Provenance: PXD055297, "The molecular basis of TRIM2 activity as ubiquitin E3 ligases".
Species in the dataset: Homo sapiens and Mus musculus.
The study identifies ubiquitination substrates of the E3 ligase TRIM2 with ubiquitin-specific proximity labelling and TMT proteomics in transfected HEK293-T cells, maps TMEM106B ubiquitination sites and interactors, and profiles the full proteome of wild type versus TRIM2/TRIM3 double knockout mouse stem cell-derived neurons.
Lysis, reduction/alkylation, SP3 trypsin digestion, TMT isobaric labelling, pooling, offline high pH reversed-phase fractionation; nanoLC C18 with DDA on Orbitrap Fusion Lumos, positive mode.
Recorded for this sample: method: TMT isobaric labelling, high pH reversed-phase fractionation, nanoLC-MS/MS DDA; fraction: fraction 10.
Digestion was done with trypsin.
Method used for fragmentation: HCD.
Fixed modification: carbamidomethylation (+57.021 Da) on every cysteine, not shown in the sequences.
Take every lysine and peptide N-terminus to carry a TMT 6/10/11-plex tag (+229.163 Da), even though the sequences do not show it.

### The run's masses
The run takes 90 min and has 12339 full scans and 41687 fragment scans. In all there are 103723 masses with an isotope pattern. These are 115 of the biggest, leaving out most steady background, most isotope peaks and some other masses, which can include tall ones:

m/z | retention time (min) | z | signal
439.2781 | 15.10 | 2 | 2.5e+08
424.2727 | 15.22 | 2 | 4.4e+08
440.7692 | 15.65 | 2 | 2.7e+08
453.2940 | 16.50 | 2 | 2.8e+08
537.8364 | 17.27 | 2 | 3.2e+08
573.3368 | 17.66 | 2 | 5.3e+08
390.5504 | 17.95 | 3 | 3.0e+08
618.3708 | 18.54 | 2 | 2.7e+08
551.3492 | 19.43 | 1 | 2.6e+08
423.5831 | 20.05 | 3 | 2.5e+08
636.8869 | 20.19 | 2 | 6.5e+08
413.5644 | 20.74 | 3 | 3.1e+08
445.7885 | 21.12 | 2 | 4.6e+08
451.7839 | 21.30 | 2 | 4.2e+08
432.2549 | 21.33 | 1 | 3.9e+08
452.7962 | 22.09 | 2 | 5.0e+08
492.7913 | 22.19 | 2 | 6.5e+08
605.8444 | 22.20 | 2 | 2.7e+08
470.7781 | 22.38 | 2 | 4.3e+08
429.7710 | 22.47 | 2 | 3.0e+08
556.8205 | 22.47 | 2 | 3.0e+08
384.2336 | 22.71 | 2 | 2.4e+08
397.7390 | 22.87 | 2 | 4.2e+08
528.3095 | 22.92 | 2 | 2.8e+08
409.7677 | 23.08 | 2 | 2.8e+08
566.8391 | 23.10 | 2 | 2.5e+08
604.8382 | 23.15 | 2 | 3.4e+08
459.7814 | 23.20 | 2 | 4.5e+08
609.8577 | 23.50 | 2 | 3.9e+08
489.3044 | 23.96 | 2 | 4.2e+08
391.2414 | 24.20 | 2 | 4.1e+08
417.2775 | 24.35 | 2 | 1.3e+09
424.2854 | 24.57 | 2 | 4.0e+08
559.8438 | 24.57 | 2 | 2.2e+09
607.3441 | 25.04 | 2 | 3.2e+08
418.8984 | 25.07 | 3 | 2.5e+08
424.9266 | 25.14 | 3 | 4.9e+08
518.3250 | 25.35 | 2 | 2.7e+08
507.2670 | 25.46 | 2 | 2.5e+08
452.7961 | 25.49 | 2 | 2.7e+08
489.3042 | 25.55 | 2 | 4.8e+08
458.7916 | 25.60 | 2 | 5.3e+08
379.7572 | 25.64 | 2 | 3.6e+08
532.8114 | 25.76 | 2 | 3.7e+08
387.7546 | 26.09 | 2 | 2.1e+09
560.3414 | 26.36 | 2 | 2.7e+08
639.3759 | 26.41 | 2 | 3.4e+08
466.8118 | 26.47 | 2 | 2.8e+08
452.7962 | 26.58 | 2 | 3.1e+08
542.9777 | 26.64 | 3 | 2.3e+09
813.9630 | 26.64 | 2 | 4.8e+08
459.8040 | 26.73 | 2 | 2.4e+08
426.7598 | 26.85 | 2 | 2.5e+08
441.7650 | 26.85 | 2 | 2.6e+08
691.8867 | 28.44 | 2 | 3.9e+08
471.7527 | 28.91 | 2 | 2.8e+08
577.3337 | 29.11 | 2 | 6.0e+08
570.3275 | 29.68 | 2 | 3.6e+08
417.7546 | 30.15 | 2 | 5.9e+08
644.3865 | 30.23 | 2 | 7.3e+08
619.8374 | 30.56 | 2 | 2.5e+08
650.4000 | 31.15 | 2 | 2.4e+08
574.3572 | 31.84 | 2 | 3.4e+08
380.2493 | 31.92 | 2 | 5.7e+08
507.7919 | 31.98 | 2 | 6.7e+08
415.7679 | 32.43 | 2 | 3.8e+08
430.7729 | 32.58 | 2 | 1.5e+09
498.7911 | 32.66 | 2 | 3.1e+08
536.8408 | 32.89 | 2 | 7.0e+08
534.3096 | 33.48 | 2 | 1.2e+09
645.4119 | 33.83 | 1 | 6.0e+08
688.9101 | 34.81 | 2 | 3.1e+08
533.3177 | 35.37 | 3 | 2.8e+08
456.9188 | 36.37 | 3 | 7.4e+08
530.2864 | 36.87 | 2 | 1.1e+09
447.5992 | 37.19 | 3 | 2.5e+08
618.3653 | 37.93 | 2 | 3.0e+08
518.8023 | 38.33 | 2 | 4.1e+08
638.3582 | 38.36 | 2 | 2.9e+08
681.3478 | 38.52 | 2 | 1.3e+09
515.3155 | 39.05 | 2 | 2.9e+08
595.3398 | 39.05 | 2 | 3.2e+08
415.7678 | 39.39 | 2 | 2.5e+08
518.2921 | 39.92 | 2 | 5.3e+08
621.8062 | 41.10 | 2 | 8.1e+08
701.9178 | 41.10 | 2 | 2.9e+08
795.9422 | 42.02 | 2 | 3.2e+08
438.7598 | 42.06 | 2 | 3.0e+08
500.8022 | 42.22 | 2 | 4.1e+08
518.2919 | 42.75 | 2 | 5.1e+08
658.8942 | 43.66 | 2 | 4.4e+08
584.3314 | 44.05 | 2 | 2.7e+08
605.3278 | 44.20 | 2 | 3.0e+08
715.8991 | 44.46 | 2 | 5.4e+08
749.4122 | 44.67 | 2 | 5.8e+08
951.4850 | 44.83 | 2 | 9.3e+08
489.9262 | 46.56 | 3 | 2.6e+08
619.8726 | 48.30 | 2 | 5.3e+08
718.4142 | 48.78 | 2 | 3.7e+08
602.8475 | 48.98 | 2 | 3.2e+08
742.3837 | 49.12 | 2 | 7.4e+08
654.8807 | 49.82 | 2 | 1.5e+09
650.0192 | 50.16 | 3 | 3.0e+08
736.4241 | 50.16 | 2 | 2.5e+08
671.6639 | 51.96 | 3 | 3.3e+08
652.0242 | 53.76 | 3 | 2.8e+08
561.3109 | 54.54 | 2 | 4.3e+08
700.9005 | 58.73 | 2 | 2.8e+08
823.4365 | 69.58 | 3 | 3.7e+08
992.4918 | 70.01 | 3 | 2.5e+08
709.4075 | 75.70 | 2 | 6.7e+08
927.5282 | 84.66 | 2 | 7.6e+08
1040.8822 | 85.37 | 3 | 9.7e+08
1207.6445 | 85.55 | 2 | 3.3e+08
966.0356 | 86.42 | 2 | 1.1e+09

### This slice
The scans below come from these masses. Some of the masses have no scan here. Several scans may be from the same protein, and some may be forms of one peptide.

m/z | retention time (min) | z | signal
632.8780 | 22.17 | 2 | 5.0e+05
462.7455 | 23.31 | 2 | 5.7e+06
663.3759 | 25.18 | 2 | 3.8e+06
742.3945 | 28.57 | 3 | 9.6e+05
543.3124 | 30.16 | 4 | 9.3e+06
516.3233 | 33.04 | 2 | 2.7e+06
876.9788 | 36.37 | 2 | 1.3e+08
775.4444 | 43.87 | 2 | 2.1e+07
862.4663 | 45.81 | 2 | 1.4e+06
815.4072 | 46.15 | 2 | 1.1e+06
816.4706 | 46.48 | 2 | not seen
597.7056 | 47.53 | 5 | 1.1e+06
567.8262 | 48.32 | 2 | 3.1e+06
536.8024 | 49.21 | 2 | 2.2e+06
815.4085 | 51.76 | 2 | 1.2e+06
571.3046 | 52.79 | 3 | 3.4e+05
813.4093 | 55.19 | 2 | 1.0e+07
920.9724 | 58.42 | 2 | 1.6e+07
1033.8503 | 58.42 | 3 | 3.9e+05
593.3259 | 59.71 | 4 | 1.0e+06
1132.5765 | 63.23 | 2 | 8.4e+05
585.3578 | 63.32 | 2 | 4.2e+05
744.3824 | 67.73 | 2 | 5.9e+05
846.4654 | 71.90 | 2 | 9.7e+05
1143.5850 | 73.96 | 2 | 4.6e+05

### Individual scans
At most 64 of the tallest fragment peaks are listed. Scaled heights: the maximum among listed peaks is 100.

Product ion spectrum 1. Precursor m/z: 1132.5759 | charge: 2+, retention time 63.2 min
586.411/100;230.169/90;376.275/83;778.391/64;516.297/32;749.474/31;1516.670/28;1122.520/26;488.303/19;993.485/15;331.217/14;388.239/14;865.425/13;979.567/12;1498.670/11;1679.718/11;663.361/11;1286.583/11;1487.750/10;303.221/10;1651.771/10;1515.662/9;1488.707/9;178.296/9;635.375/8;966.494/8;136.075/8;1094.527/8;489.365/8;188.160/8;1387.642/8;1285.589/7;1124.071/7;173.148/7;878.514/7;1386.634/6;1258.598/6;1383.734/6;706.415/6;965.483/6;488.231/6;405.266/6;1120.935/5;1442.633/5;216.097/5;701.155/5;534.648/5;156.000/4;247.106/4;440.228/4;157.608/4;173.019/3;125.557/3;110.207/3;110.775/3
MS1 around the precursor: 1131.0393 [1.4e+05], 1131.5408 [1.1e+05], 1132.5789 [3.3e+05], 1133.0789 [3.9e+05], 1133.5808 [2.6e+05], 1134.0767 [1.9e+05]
Ions assigned: 136.075 [Y immonium]; 216.097 [int SQ]; 230.169 [whole tag]; 303.221 [a1]; 331.217 [b1]; 376.275 [y1]; 388.239 [b2]; 488.303 [a3]; 516.297 [b3]; 586.411 [y3]; 663.361 [b4]; 749.474 [y4]; 778.391 [b5]; 865.425 [b6]; 878.514 [y5]; 965.483 [a7]; 979.567 [y6]; 993.485 [b7]; 1094.527 [a8]; 1122.520 [b8]; 1124.071 [p-NH3^2]; 1285.589 [b9]; 1286.583 [b9+i]; 1386.634 [b10]; 1387.642 [b10+i]
ID: TGQFDSQEYTEYPLK
Est. probability: 99%

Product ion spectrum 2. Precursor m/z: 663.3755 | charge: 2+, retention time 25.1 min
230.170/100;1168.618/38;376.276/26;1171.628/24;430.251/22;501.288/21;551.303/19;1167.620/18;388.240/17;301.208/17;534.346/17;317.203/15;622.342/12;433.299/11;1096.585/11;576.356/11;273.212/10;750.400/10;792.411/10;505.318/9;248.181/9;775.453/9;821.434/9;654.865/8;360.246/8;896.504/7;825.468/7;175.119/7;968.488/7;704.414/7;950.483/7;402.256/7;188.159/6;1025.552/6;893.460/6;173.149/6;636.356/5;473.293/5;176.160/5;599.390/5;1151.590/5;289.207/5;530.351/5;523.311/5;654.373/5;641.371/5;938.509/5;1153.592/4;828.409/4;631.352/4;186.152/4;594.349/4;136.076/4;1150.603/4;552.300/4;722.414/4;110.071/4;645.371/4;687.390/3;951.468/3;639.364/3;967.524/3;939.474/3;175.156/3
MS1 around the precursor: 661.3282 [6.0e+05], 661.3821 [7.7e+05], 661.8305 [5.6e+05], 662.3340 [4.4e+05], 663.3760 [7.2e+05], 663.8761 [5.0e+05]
Ions assigned: 136.076 [Y immonium]; 230.170 [whole tag]; 289.207 [a1]; 317.203 [b1]; 360.246 [a2]; 376.276 [y1]; 388.240 [b2]; 505.318 [y2]; 523.311 [a3]; 551.303 [b3]; 576.356 [y3]; 594.349 [a4]; 622.342 [b4]; 654.373 [p-H2O^2]; 654.865 [p-NH3^2]; 687.390 [y4-NH3]; 704.414 [y4]; 750.400 [b5]; 775.453 [y5]; 821.434 [b6]; 938.509 [y6]; 950.483 [b7]
ID: SAYAQAEK
Est. probability: 99%

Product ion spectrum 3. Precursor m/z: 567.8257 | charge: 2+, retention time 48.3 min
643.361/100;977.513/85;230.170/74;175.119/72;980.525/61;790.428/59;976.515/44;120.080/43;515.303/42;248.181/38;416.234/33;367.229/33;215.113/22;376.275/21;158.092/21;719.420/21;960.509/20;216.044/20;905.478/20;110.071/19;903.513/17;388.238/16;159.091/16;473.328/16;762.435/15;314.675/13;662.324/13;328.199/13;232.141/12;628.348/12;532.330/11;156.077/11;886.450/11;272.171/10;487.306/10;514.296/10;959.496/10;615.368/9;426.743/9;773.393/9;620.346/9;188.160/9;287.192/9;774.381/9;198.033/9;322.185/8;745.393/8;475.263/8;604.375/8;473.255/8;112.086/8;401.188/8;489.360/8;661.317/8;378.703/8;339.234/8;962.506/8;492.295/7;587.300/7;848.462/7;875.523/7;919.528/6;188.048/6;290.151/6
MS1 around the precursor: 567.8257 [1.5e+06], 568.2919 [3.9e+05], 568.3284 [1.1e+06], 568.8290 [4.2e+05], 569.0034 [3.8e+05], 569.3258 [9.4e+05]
Ions assigned: 112.086 [R-NH3 immonium]; 120.080 [F immonium]; 158.092 [y1-NH3]; 175.119 [y1]; 215.113 [y2-NH3]; 230.170 [whole tag]; 232.141 [y2]; 287.192 [b1]; 328.199 [y3-NH3]; 388.238 [a2]; 416.234 [b2]; 475.263 [y4-NH3]; 487.306 [a3]; 492.295 [y4]; 515.303 [b3]; 615.368 [a4]; 620.346 [y5]; 643.361 [b4]; 719.420 [y6]; 762.435 [a5]; 790.428 [b5]; 848.462 [y7]; 875.523 [a6]; 903.513 [b6]
ID: GEVQFLGR
Est. probability: 99%

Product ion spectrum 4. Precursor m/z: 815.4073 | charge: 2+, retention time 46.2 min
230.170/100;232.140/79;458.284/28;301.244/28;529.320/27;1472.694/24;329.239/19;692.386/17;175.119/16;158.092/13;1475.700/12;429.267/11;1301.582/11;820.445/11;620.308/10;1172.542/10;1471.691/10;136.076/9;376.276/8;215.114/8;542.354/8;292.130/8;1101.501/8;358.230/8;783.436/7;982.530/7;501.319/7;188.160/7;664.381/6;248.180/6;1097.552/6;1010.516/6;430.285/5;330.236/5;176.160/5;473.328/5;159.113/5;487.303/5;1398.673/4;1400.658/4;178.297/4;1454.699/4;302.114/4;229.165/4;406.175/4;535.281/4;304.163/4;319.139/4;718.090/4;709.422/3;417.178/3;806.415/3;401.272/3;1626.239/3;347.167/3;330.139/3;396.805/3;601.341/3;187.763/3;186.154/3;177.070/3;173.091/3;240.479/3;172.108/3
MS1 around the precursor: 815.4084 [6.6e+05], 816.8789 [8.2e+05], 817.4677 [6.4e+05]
Ions assigned: 136.076 [Y immonium]; 158.092 [y1-NH3]; 175.119 [y1]; 215.114 [y2-NH3]; 230.170 [whole tag]; 232.140 [y2]; 292.130 [int YQ]; 301.244 [a1]; 319.139 [int QW[+3.9949]]; 329.239 [b1]; 330.139 [y3-NH3]; 347.167 [y3]; 406.175 [int QW[+3.9949]S]; 417.178 [y4-NH3]; 430.285 [a2]; 458.284 [b2]; 501.319 [a3]; 529.320 [b3]; 620.308 [y6]; 692.386 [b4]; 806.415 [p-H2O^2]; 820.445 [b5]; 982.530 [a6]; 1010.516 [b6]; 1097.552 [b7]; 1101.501 [y9]; 1172.542 [y10]; 1301.582 [y11]; 1398.673 [b10]
ID: VEAYQW[+3.9949]SVSDGR
Est. probability: 90%

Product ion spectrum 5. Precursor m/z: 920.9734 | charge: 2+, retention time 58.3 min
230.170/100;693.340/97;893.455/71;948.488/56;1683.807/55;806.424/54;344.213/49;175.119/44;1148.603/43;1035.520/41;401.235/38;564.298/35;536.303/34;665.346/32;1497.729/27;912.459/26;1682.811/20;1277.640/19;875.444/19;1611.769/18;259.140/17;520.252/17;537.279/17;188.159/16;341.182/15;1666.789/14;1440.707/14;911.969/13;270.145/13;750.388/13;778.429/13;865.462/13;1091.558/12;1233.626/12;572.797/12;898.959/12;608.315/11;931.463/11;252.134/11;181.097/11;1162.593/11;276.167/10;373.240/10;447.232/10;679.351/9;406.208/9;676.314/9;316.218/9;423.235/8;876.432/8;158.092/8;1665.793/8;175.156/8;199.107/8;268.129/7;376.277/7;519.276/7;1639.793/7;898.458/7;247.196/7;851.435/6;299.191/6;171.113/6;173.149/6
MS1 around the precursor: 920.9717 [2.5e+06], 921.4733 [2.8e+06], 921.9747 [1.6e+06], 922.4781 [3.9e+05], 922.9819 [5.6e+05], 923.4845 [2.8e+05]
Ions assigned: 158.092 [y1-NH3]; 171.113 [int PT-CO]; 175.119 [y1]; 181.097 [int PT-H2O]; 199.107 [int PT]; 230.170 [whole tag]; 252.134 [int PTA-H2O]; 259.140 [y2-NH3]; 270.145 [int PTA]; 276.167 [y2]; 316.218 [a1]; 341.182 [int PTAA]; 344.213 [b1]; 373.240 [a2]; 401.235 [b2]; 406.208 [y3-NH3]; 423.235 [y3]; 520.252 [y4-NH3]; 536.303 [a3]; 537.279 [y4]; 564.298 [b3]; 608.315 [y5]; 665.346 [a4]; 676.314 [b4-NH3]; 679.351 [y6]; 693.340 [b4]; 750.388 [y7]; 778.429 [a5]; 806.424 [b5]; 851.435 [y8]; 865.462 [a6]; 875.444 [b6-H2O]; 876.432 [b6-NH3]; 893.455 [b6]; 911.969 [p-H2O^2]; 912.459 [p-NH3^2]; 931.463 [y9-NH3]; 948.488 [y9]; 1035.520 [y10]; 1091.558 [b8]; 1148.603 [y11]; 1162.593 [b9]; 1233.626 [b10]; 1277.640 [y12]; 1440.707 [y13]; 1497.729 [y14]
ID: NGYELSPTAAANFTR
Est. probability: 99%

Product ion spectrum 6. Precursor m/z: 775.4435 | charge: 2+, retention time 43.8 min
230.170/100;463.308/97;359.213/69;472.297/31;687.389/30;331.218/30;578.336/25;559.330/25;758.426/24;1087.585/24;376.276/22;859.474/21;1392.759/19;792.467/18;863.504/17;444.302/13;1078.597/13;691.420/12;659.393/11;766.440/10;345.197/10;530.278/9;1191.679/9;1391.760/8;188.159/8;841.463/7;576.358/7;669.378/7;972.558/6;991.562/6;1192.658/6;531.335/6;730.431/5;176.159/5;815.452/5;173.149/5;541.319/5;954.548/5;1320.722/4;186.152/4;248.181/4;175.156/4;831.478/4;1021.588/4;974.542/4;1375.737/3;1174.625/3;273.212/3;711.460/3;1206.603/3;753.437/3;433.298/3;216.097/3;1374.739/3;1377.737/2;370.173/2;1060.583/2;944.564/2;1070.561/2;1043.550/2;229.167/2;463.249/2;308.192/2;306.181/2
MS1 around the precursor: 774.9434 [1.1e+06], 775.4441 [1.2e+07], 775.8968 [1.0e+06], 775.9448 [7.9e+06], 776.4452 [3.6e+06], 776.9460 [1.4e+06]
Ions assigned: 216.097 [int SQ]; 230.170 [whole tag]; 331.218 [a1]; 359.213 [b1]; 376.276 [y1]; 444.302 [a2]; 463.308 [y2]; 472.297 [b2]; 531.335 [a3]; 541.319 [b3-H2O]; 559.330 [b3]; 578.336 [y3]; 659.393 [a4]; 669.378 [b4-H2O]; 687.389 [b4]; 691.420 [y4]; 730.431 [a5]; 758.426 [b5]; 766.440 [p-H2O^2]; 792.467 [y5]; 831.478 [a6]; 841.463 [b6-H2O]; 859.474 [b6]; 863.504 [y6]; 944.564 [a7]; 954.548 [b7-H2O]; 972.558 [b7]; 974.542 [y7-NH3]; 991.562 [y7]; 1060.583 [y8-H2O]; 1070.561 [b8-NH3]; 1078.597 [y8]; 1087.585 [b8]; 1174.625 [b9]; 1191.679 [y9]
ID: ELSQATIDSK
Est. probability: 99%

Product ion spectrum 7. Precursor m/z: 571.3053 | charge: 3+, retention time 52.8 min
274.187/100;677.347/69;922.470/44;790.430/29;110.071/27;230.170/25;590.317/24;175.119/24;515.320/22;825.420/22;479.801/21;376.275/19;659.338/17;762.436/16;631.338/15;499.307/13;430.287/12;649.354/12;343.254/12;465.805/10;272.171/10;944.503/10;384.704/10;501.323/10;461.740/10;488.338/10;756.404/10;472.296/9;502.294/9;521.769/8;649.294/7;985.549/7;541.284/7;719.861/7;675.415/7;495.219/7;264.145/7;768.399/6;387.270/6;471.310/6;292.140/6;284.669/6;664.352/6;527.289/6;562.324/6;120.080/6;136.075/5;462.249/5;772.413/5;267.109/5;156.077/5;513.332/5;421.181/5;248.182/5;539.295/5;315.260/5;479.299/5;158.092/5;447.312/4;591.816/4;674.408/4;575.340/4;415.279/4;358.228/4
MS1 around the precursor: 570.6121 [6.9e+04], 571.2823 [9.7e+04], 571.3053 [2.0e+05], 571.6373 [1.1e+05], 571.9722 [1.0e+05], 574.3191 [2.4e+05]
Ions assigned: 110.071 [H immonium]; 158.092 [y1-NH3]; 175.119 [y1]; 230.170 [whole tag]; 267.109 [int HE]; 274.187 [y2]; 292.140 [int PGH]; 315.260 [a1]; 343.254 [b1]; 384.704 [y6^2]; 421.181 [int PGHE]; 430.287 [b2]; 461.740 [y8^2]; 495.219 [int HELD]; 502.294 [y4]; 541.284 [b8^2]; 562.324 [a3]; 590.317 [b3]; 631.338 [y5]; 649.294 [int PGHELD]; 649.354 [a4]; 659.338 [b4-H2O]; 677.347 [b4]; 719.861 [b11^2]; 762.436 [a5]; 768.399 [y6]; 772.413 [b5-H2O]; 790.430 [b5]; 825.420 [y7]; 922.470 [y8]; 944.503 [b7]
ID: LSCSLPGHELDVR
Est. probability: 99%

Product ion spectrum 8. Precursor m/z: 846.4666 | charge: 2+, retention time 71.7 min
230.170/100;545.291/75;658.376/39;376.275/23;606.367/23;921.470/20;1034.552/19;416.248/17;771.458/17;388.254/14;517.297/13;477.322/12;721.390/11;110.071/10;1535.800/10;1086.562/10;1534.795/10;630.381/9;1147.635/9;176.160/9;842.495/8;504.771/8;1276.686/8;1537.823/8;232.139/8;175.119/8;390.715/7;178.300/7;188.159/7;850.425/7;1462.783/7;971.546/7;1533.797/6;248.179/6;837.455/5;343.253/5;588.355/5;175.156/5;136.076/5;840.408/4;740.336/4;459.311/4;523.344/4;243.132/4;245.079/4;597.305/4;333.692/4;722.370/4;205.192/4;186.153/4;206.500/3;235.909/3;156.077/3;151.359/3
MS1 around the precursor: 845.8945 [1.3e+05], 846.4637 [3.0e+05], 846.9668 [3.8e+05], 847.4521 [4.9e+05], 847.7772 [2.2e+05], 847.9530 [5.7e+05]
Ions assigned: 230.170 [whole tag]; 243.132 [int EI]; 376.275 [y1]; 388.254 [a1]; 416.248 [b1]; 459.311 [y2-H2O]; 477.322 [y2]; 517.297 [a2]; 545.291 [b2]; 588.355 [y3-H2O]; 606.367 [y3]; 630.381 [a3]; 658.376 [b3]; 721.390 [y4]; 771.458 [b4]; 837.455 [p-H2O^2]; 842.495 [b5]; 850.425 [y5]; 921.470 [y6]; 971.546 [b6]; 1034.552 [y7]; 1086.562 [b7]; 1147.635 [y8]; 1276.686 [y9]
ID: WEIIAEDETK
Est. probability: 99%

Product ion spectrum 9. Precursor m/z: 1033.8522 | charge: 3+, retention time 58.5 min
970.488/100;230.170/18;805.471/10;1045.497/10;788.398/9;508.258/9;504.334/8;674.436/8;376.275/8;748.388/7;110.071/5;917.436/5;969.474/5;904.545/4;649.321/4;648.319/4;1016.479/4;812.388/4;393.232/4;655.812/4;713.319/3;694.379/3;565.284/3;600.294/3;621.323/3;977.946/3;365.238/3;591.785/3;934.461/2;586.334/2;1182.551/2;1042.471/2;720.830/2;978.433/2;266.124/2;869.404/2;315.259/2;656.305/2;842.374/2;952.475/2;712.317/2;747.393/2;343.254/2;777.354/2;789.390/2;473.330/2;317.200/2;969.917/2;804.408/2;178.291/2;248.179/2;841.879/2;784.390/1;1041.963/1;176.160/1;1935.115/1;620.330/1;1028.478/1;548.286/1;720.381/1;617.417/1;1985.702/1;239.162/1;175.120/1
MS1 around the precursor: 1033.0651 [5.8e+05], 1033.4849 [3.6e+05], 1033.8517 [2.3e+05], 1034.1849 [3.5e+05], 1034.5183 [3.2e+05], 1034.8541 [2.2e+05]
Ions assigned: 110.071 [H immonium]; 230.170 [whole tag]; 315.259 [a1]; 343.254 [b1]; 376.275 [y1]; 504.334 [y2]; 586.334 [b3]; 591.785 [b8^2]; 617.417 [y3]; 655.812 [b9^2]; 674.436 [y4]; 777.354 [b11^2]; 788.398 [b5]; 805.471 [y5]; 841.879 [b12^2]; 842.374 [b12^2+i]; 904.545 [y6]; 917.436 [b6]; 977.946 [b15^2]; 1028.478 [b7-NH3]; 1041.963 [b16^2]; 1042.471 [b16^2+i]; 1045.497 [b7]; 1182.551 [b8]
ID: LNESDEQHQENEGTNQLVMGIQK
Est. probability: 99%

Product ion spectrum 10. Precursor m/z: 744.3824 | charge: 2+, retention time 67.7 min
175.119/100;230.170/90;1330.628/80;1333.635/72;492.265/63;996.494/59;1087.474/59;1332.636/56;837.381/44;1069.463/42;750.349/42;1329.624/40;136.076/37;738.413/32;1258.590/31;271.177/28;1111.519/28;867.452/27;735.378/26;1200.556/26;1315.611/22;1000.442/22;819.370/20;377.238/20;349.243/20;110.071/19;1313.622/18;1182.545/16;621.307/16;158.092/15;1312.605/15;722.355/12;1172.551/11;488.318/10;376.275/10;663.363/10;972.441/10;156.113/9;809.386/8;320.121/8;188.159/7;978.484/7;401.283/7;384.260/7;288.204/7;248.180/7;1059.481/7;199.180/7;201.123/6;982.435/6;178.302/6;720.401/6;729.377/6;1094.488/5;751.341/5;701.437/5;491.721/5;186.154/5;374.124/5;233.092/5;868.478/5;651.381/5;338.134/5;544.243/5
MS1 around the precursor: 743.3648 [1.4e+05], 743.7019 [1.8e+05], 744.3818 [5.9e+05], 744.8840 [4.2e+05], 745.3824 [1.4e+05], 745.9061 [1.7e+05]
Ions assigned: 136.076 [Y immonium]; 158.092 [y1-NH3]; 175.119 [y1]; 201.123 [int SL]; 230.170 [whole tag]; 271.177 [y2-NH3]; 288.204 [y2]; 320.121 [int SYS-H2O]; 338.134 [int SYS]; 349.243 [a1]; 377.238 [b1]; 384.260 [y3-NH3]; 401.283 [y3]; 488.318 [y4]; 492.265 [b2]; 621.307 [b3]; 651.381 [y5]; 720.401 [y6-H2O]; 722.355 [a4]; 735.378 [p-H2O^2]; 738.413 [y6]; 750.349 [b4]; 809.386 [a5]; 819.370 [b5-H2O]; 837.381 [b5]; 867.452 [y7]; 978.484 [y8-H2O]; 982.435 [b6-H2O]; 996.494 [y8]; 1000.442 [b6]; 1059.481 [a7]; 1069.463 [b7-H2O]; 1087.474 [b7]; 1094.488 [y9-NH3]; 1111.519 [y9]; 1182.545 [b8-H2O]; 1200.556 [b8]
ID: FDEESYSLLR
Est. probability: 99%

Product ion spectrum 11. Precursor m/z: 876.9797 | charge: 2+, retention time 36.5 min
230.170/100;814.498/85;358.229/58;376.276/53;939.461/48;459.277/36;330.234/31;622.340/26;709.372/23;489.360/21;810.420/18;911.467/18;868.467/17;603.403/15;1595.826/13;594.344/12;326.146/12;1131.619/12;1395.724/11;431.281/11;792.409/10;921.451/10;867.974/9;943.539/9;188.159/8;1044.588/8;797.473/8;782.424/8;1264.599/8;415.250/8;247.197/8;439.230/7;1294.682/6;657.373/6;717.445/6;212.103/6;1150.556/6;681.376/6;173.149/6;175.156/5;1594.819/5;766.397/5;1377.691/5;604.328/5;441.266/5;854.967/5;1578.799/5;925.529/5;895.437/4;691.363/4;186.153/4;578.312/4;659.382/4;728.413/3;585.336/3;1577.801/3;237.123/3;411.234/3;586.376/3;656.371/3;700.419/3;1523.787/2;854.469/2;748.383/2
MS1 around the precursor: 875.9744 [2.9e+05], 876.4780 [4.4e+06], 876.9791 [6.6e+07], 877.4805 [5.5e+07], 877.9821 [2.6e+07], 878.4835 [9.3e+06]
Ions assigned: 212.103 [int PN]; 230.170 [whole tag]; 326.146 [int PNN]; 330.234 [a1]; 358.229 [b1]; 376.276 [y1]; 431.281 [a2]; 439.230 [int PNNL]; 441.266 [b2-H2O]; 459.277 [b2]; 489.360 [y2]; 586.376 [y3-NH3]; 594.344 [a3]; 603.403 [y3]; 604.328 [b3-H2O]; 622.340 [b3]; 681.376 [a4]; 691.363 [b4-H2O]; 700.419 [y4-NH3]; 709.372 [b4]; 717.445 [y4]; 782.424 [a5]; 792.409 [b5-H2O]; 797.473 [y5-NH3]; 810.420 [b5]; 814.498 [y5]; 867.974 [p-H2O^2]; 868.467 [p-NH3^2]; 911.467 [a6]; 921.451 [b6-H2O]; 925.529 [y6-H2O]; 939.461 [b6]; 943.539 [y6]; 1044.588 [y7]; 1131.619 [y8]; 1150.556 [b8]; 1264.599 [b9]; 1294.682 [y9]; 1377.691 [b10]; 1395.724 [y10]
ID: QTYSTEPNNLK
Est. probability: 99%

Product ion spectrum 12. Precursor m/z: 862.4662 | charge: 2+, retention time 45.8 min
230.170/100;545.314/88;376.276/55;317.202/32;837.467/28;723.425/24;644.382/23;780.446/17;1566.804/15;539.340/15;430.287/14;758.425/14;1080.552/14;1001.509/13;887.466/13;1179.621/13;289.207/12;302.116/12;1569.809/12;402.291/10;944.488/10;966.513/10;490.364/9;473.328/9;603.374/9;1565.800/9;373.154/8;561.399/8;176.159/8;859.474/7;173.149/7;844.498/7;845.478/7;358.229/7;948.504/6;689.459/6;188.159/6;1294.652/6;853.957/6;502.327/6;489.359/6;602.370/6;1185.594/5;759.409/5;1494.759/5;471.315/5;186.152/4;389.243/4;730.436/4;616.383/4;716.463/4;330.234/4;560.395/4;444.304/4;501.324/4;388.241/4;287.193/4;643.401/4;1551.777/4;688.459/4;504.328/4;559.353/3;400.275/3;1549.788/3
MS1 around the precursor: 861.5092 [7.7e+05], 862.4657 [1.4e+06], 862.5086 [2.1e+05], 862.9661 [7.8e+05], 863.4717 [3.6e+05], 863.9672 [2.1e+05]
Ions assigned: 230.170 [whole tag]; 289.207 [a1]; 317.202 [b1]; 376.276 [y1]; 402.291 [a2]; 430.287 [b2]; 539.340 [y2]; 545.314 [b3]; 616.383 [a4]; 644.382 [b4]; 723.425 [y4]; 758.425 [b5]; 780.446 [y5]; 837.467 [y6]; 853.957 [p-NH3^2]; 859.474 [a6]; 887.466 [b6]; 944.488 [b7]; 948.504 [y7-H2O]; 966.513 [y7]; 1001.509 [b8]; 1080.552 [y8]; 1179.621 [y9]; 1185.594 [b10]; 1294.652 [y10]
ID: SIDVNEGGPSYK
Est. probability: 99%

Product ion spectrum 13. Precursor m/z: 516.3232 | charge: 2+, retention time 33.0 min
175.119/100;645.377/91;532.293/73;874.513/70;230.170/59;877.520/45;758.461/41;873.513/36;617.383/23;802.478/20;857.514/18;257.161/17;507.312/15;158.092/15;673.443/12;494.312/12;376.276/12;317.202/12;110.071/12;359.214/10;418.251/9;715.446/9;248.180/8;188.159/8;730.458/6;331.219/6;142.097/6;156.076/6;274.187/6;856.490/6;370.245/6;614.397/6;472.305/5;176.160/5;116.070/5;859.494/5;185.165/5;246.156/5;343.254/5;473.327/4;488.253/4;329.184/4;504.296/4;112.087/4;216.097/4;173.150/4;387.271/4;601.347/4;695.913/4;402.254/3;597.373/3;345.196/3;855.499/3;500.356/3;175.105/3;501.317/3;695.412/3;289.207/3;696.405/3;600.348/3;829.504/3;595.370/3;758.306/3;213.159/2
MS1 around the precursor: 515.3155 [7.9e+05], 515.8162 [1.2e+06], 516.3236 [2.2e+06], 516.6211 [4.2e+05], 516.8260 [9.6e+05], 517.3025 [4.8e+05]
Ions assigned: 112.087 [R-NH3 immonium]; 158.092 [y1-NH3]; 175.119 [y1]; 185.165 [int IV-CO]; 213.159 [int IV]; 216.097 [int TN]; 230.170 [whole tag]; 257.161 [y2-NH3]; 274.187 [y2]; 289.207 [a1]; 317.202 [b1]; 329.184 [int TNI]; 370.245 [y3-NH3]; 387.271 [y3]; 418.251 [b2]; 500.356 [y4]; 504.296 [a3]; 532.293 [b3]; 597.373 [y5-NH3]; 614.397 [y5]; 617.383 [a4]; 645.377 [b4]; 715.446 [y6]; 758.461 [b5]
ID: STNIIVR
Est. probability: 99%

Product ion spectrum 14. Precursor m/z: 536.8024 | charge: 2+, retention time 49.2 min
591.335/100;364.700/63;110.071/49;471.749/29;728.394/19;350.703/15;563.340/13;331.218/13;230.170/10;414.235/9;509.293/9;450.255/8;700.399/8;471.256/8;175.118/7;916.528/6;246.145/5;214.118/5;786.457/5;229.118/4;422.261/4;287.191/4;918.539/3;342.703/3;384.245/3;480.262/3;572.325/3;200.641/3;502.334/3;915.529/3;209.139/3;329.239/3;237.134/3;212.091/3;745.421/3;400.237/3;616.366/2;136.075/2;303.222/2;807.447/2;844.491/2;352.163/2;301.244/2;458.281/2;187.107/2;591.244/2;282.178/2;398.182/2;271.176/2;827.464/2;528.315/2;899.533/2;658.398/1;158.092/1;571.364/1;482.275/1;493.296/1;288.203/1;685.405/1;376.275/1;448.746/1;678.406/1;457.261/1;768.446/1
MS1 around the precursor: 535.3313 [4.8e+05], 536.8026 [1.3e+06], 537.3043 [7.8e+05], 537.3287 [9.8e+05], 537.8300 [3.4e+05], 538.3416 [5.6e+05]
Ions assigned: 110.071 [H immonium]; 136.075 [Y immonium]; 209.139 [int HV-CO]; 214.118 [int VN]; 229.118 [y2-NH3]; 230.170 [whole tag]; 237.134 [int HV]; 246.145 [y2]; 303.222 [a1]; 331.218 [b1]; 364.700 [b4^2]; 398.182 [int PYH]; 414.235 [b5^2]; 471.256 [b6^2]; 482.275 [y4]; 563.340 [a3]; 591.335 [b3]; 700.399 [a4]; 728.394 [b4]; 827.464 [b5]
ID: TPYHVNL
Est. probability: 75%

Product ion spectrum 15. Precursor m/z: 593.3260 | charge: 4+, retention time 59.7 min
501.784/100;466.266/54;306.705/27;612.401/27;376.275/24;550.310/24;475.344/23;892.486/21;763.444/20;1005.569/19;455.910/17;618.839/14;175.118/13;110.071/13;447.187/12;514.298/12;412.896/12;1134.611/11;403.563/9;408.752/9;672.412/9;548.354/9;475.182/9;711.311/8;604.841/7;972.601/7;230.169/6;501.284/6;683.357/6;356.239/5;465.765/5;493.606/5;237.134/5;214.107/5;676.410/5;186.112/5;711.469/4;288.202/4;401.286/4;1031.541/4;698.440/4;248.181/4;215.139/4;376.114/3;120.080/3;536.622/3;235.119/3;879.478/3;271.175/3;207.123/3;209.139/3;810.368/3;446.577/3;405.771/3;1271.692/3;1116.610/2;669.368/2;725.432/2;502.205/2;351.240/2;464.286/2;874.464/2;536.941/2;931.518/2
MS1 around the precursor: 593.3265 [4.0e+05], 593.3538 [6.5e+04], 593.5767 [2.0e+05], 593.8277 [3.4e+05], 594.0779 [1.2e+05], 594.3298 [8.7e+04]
Ions assigned: 110.071 [H immonium]; 120.080 [F immonium]; 175.118 [y1]; 207.123 [int PH-CO]; 230.169 [whole tag]; 235.119 [int PH]; 271.175 [y2-NH3]; 288.202 [y2]; 351.240 [b2^2]; 401.286 [y3]; 408.752 [b3^2]; 412.896 [b7^3]; 455.910 [b8^3]; 466.266 [b4^2]; 493.606 [b9^3]; 501.784 [b5^2]; 536.622 [b10^3]; 548.354 [y4]; 550.310 [b6^2]; 618.839 [b7^2]; 676.410 [y5]; 683.357 [b8^2]; 763.444 [y6]; 892.486 [y7]; 931.518 [b4]; 1005.569 [y8]; 1116.610 [y9-H2O]; 1134.611 [y9]
ID: NKDDAPHELESQFILR
Est. probability: 99%

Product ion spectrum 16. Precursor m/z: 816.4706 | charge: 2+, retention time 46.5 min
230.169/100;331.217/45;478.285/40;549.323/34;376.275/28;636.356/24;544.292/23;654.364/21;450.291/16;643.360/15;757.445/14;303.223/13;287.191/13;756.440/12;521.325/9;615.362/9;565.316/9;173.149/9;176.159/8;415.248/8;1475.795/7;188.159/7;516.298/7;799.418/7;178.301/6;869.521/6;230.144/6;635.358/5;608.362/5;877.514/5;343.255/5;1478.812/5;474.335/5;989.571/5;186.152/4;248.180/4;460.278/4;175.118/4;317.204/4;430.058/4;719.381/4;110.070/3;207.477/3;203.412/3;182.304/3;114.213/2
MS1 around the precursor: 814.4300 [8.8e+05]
Ions assigned: 230.169 [whole tag]; 287.191 [b1]; 376.275 [y1]; 415.248 [b2]; 516.298 [a3]; 544.292 [b3]; 615.362 [a4]; 635.358 [y4]; 643.360 [b4]; 756.440 [b5]; 869.521 [b6]; 989.571 [y7]
ID: GQEVLLQGSDK
Est. probability: 99%

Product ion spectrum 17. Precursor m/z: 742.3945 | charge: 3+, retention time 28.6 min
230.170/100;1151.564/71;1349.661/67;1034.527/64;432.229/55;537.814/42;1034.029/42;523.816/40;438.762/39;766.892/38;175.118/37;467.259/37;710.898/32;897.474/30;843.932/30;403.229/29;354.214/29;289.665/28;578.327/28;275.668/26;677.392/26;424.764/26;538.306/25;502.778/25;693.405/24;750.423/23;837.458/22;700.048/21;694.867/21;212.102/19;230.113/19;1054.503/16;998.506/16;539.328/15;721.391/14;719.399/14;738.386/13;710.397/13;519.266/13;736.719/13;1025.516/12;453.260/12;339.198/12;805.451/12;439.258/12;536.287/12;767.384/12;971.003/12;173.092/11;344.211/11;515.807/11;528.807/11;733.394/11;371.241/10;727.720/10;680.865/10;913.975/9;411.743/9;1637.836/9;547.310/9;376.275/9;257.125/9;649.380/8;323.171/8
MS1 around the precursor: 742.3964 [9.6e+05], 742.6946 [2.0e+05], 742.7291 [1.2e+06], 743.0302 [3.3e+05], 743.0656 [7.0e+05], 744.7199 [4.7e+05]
Ions assigned: 175.118 [y1]; 212.102 [int GPG]; 230.170 [whole tag]; 323.171 [int PGPA]; 354.214 [y3-NH3]; 371.241 [y3]; 432.229 [b2]; 438.762 [b4^2]; 519.266 [b3]; 528.807 [b6-H2O^2]; 537.814 [b6^2]; 539.328 [y5]; 693.405 [y7]; 694.867 [b9^2]; 733.394 [y8-NH3]; 736.719 [p-NH3^3]; 738.386 [b10^2]; 750.423 [y8]; 766.892 [b11^2]; 837.458 [y9]; 843.932 [b13^2]; 897.474 [y16^2]; 1054.503 [y11]; 1151.564 [y12]; 1349.661 [y14]
ID: SDSKPTPGCSGPGPAPVR
Est. probability: 99%

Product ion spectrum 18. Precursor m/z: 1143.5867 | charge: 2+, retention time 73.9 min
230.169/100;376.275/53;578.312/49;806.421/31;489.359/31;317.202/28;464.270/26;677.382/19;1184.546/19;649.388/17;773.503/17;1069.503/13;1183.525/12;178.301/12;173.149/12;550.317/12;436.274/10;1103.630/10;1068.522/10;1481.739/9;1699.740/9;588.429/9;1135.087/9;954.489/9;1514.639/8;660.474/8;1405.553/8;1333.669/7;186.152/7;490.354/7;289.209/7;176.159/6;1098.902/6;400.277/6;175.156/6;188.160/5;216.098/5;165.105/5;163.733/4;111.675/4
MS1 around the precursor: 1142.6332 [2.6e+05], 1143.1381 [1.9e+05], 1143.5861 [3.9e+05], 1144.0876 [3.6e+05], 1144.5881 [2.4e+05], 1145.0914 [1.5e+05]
Ions assigned: 216.098 [int SQ]; 230.169 [whole tag]; 289.209 [a1]; 317.202 [b1]; 376.275 [y1]; 436.274 [a2]; 464.270 [b2]; 489.359 [y2]; 550.317 [a3]; 578.312 [b3]; 588.429 [y3]; 649.388 [a4]; 677.382 [b4]; 773.503 [y5]; 806.421 [b5]; 1068.522 [b7]; 1103.630 [y8]; 1333.669 [y10]
ID: SFNVEFDDSQDNAVLK
Est. probability: 99%

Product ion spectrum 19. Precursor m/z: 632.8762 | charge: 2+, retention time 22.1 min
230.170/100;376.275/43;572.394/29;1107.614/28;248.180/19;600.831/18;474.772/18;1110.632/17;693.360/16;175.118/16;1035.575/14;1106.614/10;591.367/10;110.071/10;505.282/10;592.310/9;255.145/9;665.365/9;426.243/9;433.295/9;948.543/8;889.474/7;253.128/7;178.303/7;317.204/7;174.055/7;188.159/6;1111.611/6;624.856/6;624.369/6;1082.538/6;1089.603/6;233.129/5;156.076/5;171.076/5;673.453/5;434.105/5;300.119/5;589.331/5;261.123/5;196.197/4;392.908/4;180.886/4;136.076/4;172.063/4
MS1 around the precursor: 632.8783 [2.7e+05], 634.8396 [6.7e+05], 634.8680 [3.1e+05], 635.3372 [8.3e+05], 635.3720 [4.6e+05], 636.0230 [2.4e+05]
Ions assigned: 230.170 [whole tag]; 317.204 [b1]; 376.275 [y1]; 505.282 [b3]; 572.394 [y3]; 592.310 [b4]; 624.369 [p-NH3^2]; 665.365 [a5]; 673.453 [y4]; 693.360 [b5]; 889.474 [b7]; 948.543 [y7]
ID: STSSTPVK
Est. probability: 95%

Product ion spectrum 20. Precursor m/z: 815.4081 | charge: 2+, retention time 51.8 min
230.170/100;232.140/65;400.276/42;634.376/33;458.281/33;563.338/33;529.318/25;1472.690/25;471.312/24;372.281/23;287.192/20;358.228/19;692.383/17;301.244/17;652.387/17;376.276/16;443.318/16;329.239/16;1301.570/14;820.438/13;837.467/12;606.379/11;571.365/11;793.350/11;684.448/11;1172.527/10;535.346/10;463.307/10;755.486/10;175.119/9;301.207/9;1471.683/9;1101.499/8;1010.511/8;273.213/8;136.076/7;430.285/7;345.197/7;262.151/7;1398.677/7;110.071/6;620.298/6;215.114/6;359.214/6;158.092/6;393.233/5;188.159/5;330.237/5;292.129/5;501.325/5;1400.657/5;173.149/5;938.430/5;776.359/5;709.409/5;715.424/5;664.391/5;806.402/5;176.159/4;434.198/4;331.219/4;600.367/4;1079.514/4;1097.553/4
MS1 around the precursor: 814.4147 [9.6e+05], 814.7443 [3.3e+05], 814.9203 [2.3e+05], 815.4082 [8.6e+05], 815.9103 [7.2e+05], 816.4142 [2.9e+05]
The same precursor as scan 4, but 6 min later. The peaks in common include that scan's b7, b10, y1, y2, y6, y9, y10 and y11.
Ions assigned: 136.076 [Y immonium]; 158.092 [y1-NH3]; 175.119 [y1]; 215.114 [y2-NH3]; 230.170 [whole tag]; 232.140 [y2]; 301.244 [a1]; 329.239 [b1]; 430.285 [a2]; 434.198 [y4]; 458.281 [b2]; 501.325 [a3]; 529.318 [b3]; 620.298 [y6]; 664.391 [a4]; 692.383 [b4]; 793.350 [y7-NH3]; 806.402 [p-H2O^2]; 820.438 [b5]; 938.430 [y8]; 1010.511 [b6]; 1097.553 [b7]; 1101.499 [y9]; 1172.527 [y10]; 1301.570 [y11]; 1398.677 [b10]
ID: VEAYQW[+3.9949]SVSDGR
Est. probability: 90%

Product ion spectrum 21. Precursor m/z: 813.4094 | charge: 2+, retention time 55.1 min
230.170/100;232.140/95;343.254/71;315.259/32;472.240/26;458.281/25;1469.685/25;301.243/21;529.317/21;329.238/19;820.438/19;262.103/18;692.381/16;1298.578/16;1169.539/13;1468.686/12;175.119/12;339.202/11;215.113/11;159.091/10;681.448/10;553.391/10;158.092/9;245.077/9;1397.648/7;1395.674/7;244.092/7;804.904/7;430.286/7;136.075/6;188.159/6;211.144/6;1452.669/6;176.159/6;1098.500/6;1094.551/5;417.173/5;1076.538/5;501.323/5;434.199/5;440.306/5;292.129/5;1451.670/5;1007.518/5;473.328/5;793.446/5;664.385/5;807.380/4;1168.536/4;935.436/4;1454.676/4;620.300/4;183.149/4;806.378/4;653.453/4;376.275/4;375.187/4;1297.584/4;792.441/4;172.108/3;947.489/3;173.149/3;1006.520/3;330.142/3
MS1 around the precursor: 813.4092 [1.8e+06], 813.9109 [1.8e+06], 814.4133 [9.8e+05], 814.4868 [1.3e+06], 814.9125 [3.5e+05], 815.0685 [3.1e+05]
Against scan 4, the neutral mass is about 4.00 Da lighter. Recurring here: scan 4's b1, b2, b3, b4, b5, y1, y2 and y6. Moved by the same mass: scan 4's b6 to 1006.520, y10 to 1168.536, y11 to 1297.584.
Ions assigned: 136.075 [Y immonium]; 158.092 [y1-NH3]; 159.091 [W immonium]; 175.119 [y1]; 215.113 [y2-NH3]; 230.170 [whole tag]; 232.140 [y2]; 301.243 [a1]; 329.238 [b1]; 330.142 [y3-NH3]; 417.173 [y4-NH3]; 430.286 [a2]; 434.199 [y4]; 458.281 [b2]; 501.323 [a3]; 529.317 [b3]; 620.300 [y6]; 664.385 [a4]; 692.381 [b4]; 792.441 [a5]; 806.378 [y7]; 820.438 [b5]; 1006.520 [b6]; 1168.536 [y10]; 1297.584 [y11]
ID: VEAYQWSVSDGR
Est. probability: 99%

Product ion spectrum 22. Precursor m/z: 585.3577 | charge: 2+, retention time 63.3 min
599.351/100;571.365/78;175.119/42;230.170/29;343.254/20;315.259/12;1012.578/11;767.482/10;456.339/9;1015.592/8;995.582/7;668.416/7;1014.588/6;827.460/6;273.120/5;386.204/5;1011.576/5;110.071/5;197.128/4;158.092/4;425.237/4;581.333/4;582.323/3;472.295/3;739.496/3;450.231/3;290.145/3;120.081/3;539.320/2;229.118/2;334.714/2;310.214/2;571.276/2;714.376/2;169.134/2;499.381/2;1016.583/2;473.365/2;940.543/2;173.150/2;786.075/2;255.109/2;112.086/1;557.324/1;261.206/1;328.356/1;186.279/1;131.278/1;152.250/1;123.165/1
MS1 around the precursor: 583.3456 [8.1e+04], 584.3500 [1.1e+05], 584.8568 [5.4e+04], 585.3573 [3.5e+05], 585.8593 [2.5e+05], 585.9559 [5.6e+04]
Ions assigned: 112.086 [R-NH3 immonium]; 158.092 [y1-NH3]; 169.134 [int PV-CO]; 175.119 [y1]; 197.128 [int PV]; 229.118 [int ID]; 230.170 [whole tag]; 273.120 [y2-NH3]; 290.145 [y2]; 310.214 [int PVL]; 315.259 [a1]; 343.254 [b1]; 386.204 [y3-NH3]; 425.237 [int IDPV]; 456.339 [b2]; 571.365 [b3]; 581.333 [y5-H2O]; 582.323 [y5-NH3]; 599.351 [y5]; 668.416 [b4]; 714.376 [y6]; 767.482 [b5]; 827.460 [y7]
ID: IIDPVLDR
Est. probability: 99%

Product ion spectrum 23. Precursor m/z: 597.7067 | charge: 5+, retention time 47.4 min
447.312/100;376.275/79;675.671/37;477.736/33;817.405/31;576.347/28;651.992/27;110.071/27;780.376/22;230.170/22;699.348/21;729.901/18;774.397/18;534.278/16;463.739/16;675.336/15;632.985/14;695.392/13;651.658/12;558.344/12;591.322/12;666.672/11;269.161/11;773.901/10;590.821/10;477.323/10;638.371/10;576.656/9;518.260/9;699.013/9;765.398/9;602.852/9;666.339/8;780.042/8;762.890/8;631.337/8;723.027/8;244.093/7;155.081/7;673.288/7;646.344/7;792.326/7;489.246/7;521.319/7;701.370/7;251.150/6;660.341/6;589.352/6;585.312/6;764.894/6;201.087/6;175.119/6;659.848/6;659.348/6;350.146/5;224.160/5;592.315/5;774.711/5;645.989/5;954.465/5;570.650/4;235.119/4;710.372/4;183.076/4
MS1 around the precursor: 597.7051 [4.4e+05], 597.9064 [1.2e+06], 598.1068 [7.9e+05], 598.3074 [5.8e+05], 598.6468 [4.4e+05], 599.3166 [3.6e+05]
Ions assigned: 110.071 [H immonium]; 183.076 [int AE-H2O]; 201.087 [int AE]; 224.160 [y2^2]; 230.170 [whole tag]; 235.119 [int PH]; 244.093 [int DGA]; 251.150 [int HL]; 350.146 [int PHD]; 376.275 [y1]; 447.312 [y2]; 477.736 [b7^2]; 518.260 [b3]; 534.278 [b8^2]; 558.344 [y3-H2O]; 590.821 [b9^2]; 591.322 [b9^2+i]; 631.337 [b4]; 651.658 [b16^3]; 651.992 [b16^3+i]; 659.348 [b10^2]; 659.848 [b10^2+i]; 675.336 [b17^3]; 699.013 [b18^3]; 699.348 [b18^3+i]; 764.894 [b12-H2O^2]; 765.398 [b12-H2O^2+i]; 773.901 [b12^2]; 774.397 [b12^2+i]; 780.042 [b21^3]; 817.405 [b6]; 954.465 [b7]
ID: GCALADHLLHTQPHDGAAAGDAEAK
Est. probability: 99%

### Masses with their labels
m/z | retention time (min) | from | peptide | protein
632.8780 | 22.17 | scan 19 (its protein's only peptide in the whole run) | STSSTPVK | Kat14 (rests on one peptide)
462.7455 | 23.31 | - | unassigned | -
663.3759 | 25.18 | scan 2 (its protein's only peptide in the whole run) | SAYAQAEK | Ttc5 (rests on one peptide)
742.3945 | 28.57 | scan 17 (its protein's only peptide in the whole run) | SDSKPTPGCSGPGPAPVR | Tsen15 (rests on one peptide)
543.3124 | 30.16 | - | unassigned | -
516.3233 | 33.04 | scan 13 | STNIIVR | Mdga2
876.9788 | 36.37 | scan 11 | QTYSTEPNNLK | Rpl28
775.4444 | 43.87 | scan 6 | ELSQATIDSK | Plaa
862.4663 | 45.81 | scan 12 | SIDVNEGGPSYK | Plaa
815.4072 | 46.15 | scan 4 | VEAYQW[+3.9949]SVSDGR | Plaa
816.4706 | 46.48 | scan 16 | GQEVLLQGSDK | Mdga2
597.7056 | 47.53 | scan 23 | GCALADHLLHTQPHDGAAAGDAEAK | Tpp2
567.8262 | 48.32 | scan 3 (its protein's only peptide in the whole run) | GEVQFLGR | B4galt5 (or a close relative) (rests on one peptide)
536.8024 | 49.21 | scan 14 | TPYHVNL (uncertain) | Psmb2, if the peptide is right
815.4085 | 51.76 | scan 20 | VEAYQW[+3.9949]SVSDGR | Plaa
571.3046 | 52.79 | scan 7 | LSCSLPGHELDVR | Plaa
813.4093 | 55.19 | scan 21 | VEAYQWSVSDGR | Plaa
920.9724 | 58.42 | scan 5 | NGYELSPTAAANFTR | Psmb2
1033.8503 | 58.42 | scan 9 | LNESDEQHQENEGTNQLVMGIQK | Taf7
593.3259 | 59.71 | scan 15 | NKDDAPHELESQFILR | Taf7
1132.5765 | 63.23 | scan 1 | TGQFDSQEYTEYPLK | Mdga2
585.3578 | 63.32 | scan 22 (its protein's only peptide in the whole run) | IIDPVLDR | Tuba4a (rests on one peptide)
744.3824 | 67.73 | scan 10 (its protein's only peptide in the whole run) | FDEESYSLLR | Ssr4 (rests on one peptide)
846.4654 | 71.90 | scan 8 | WEIIAEDETK | Taf7
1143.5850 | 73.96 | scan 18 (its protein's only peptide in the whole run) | SFNVEFDDSQDNAVLK | Ca2 (rests on one peptide)

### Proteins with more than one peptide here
- Scans 1, 13 and 16: 3 peptides of MAM domain-containing glycosylphosphatidylinositol anchor protein 2 (Mdga2, P60755). These scans cover residues 174-184, 323-329 and 585-599 of its 949 residues.
- Scans 4, 6, 7, 12, 20 and 21: 4 peptides of Phospholipase A-2-activating protein (Plaa, P27612). These scans cover residues 10-22, 316-325, 362-373 and 406-417 of its 794 residues.
- Scans 8, 9 and 15: 3 peptides of Transcription initiation factor TFIID subunit 7 (Taf7, Q9R1C0). These scans cover residues 4-19, 181-190 and 253-275 of its 341 residues.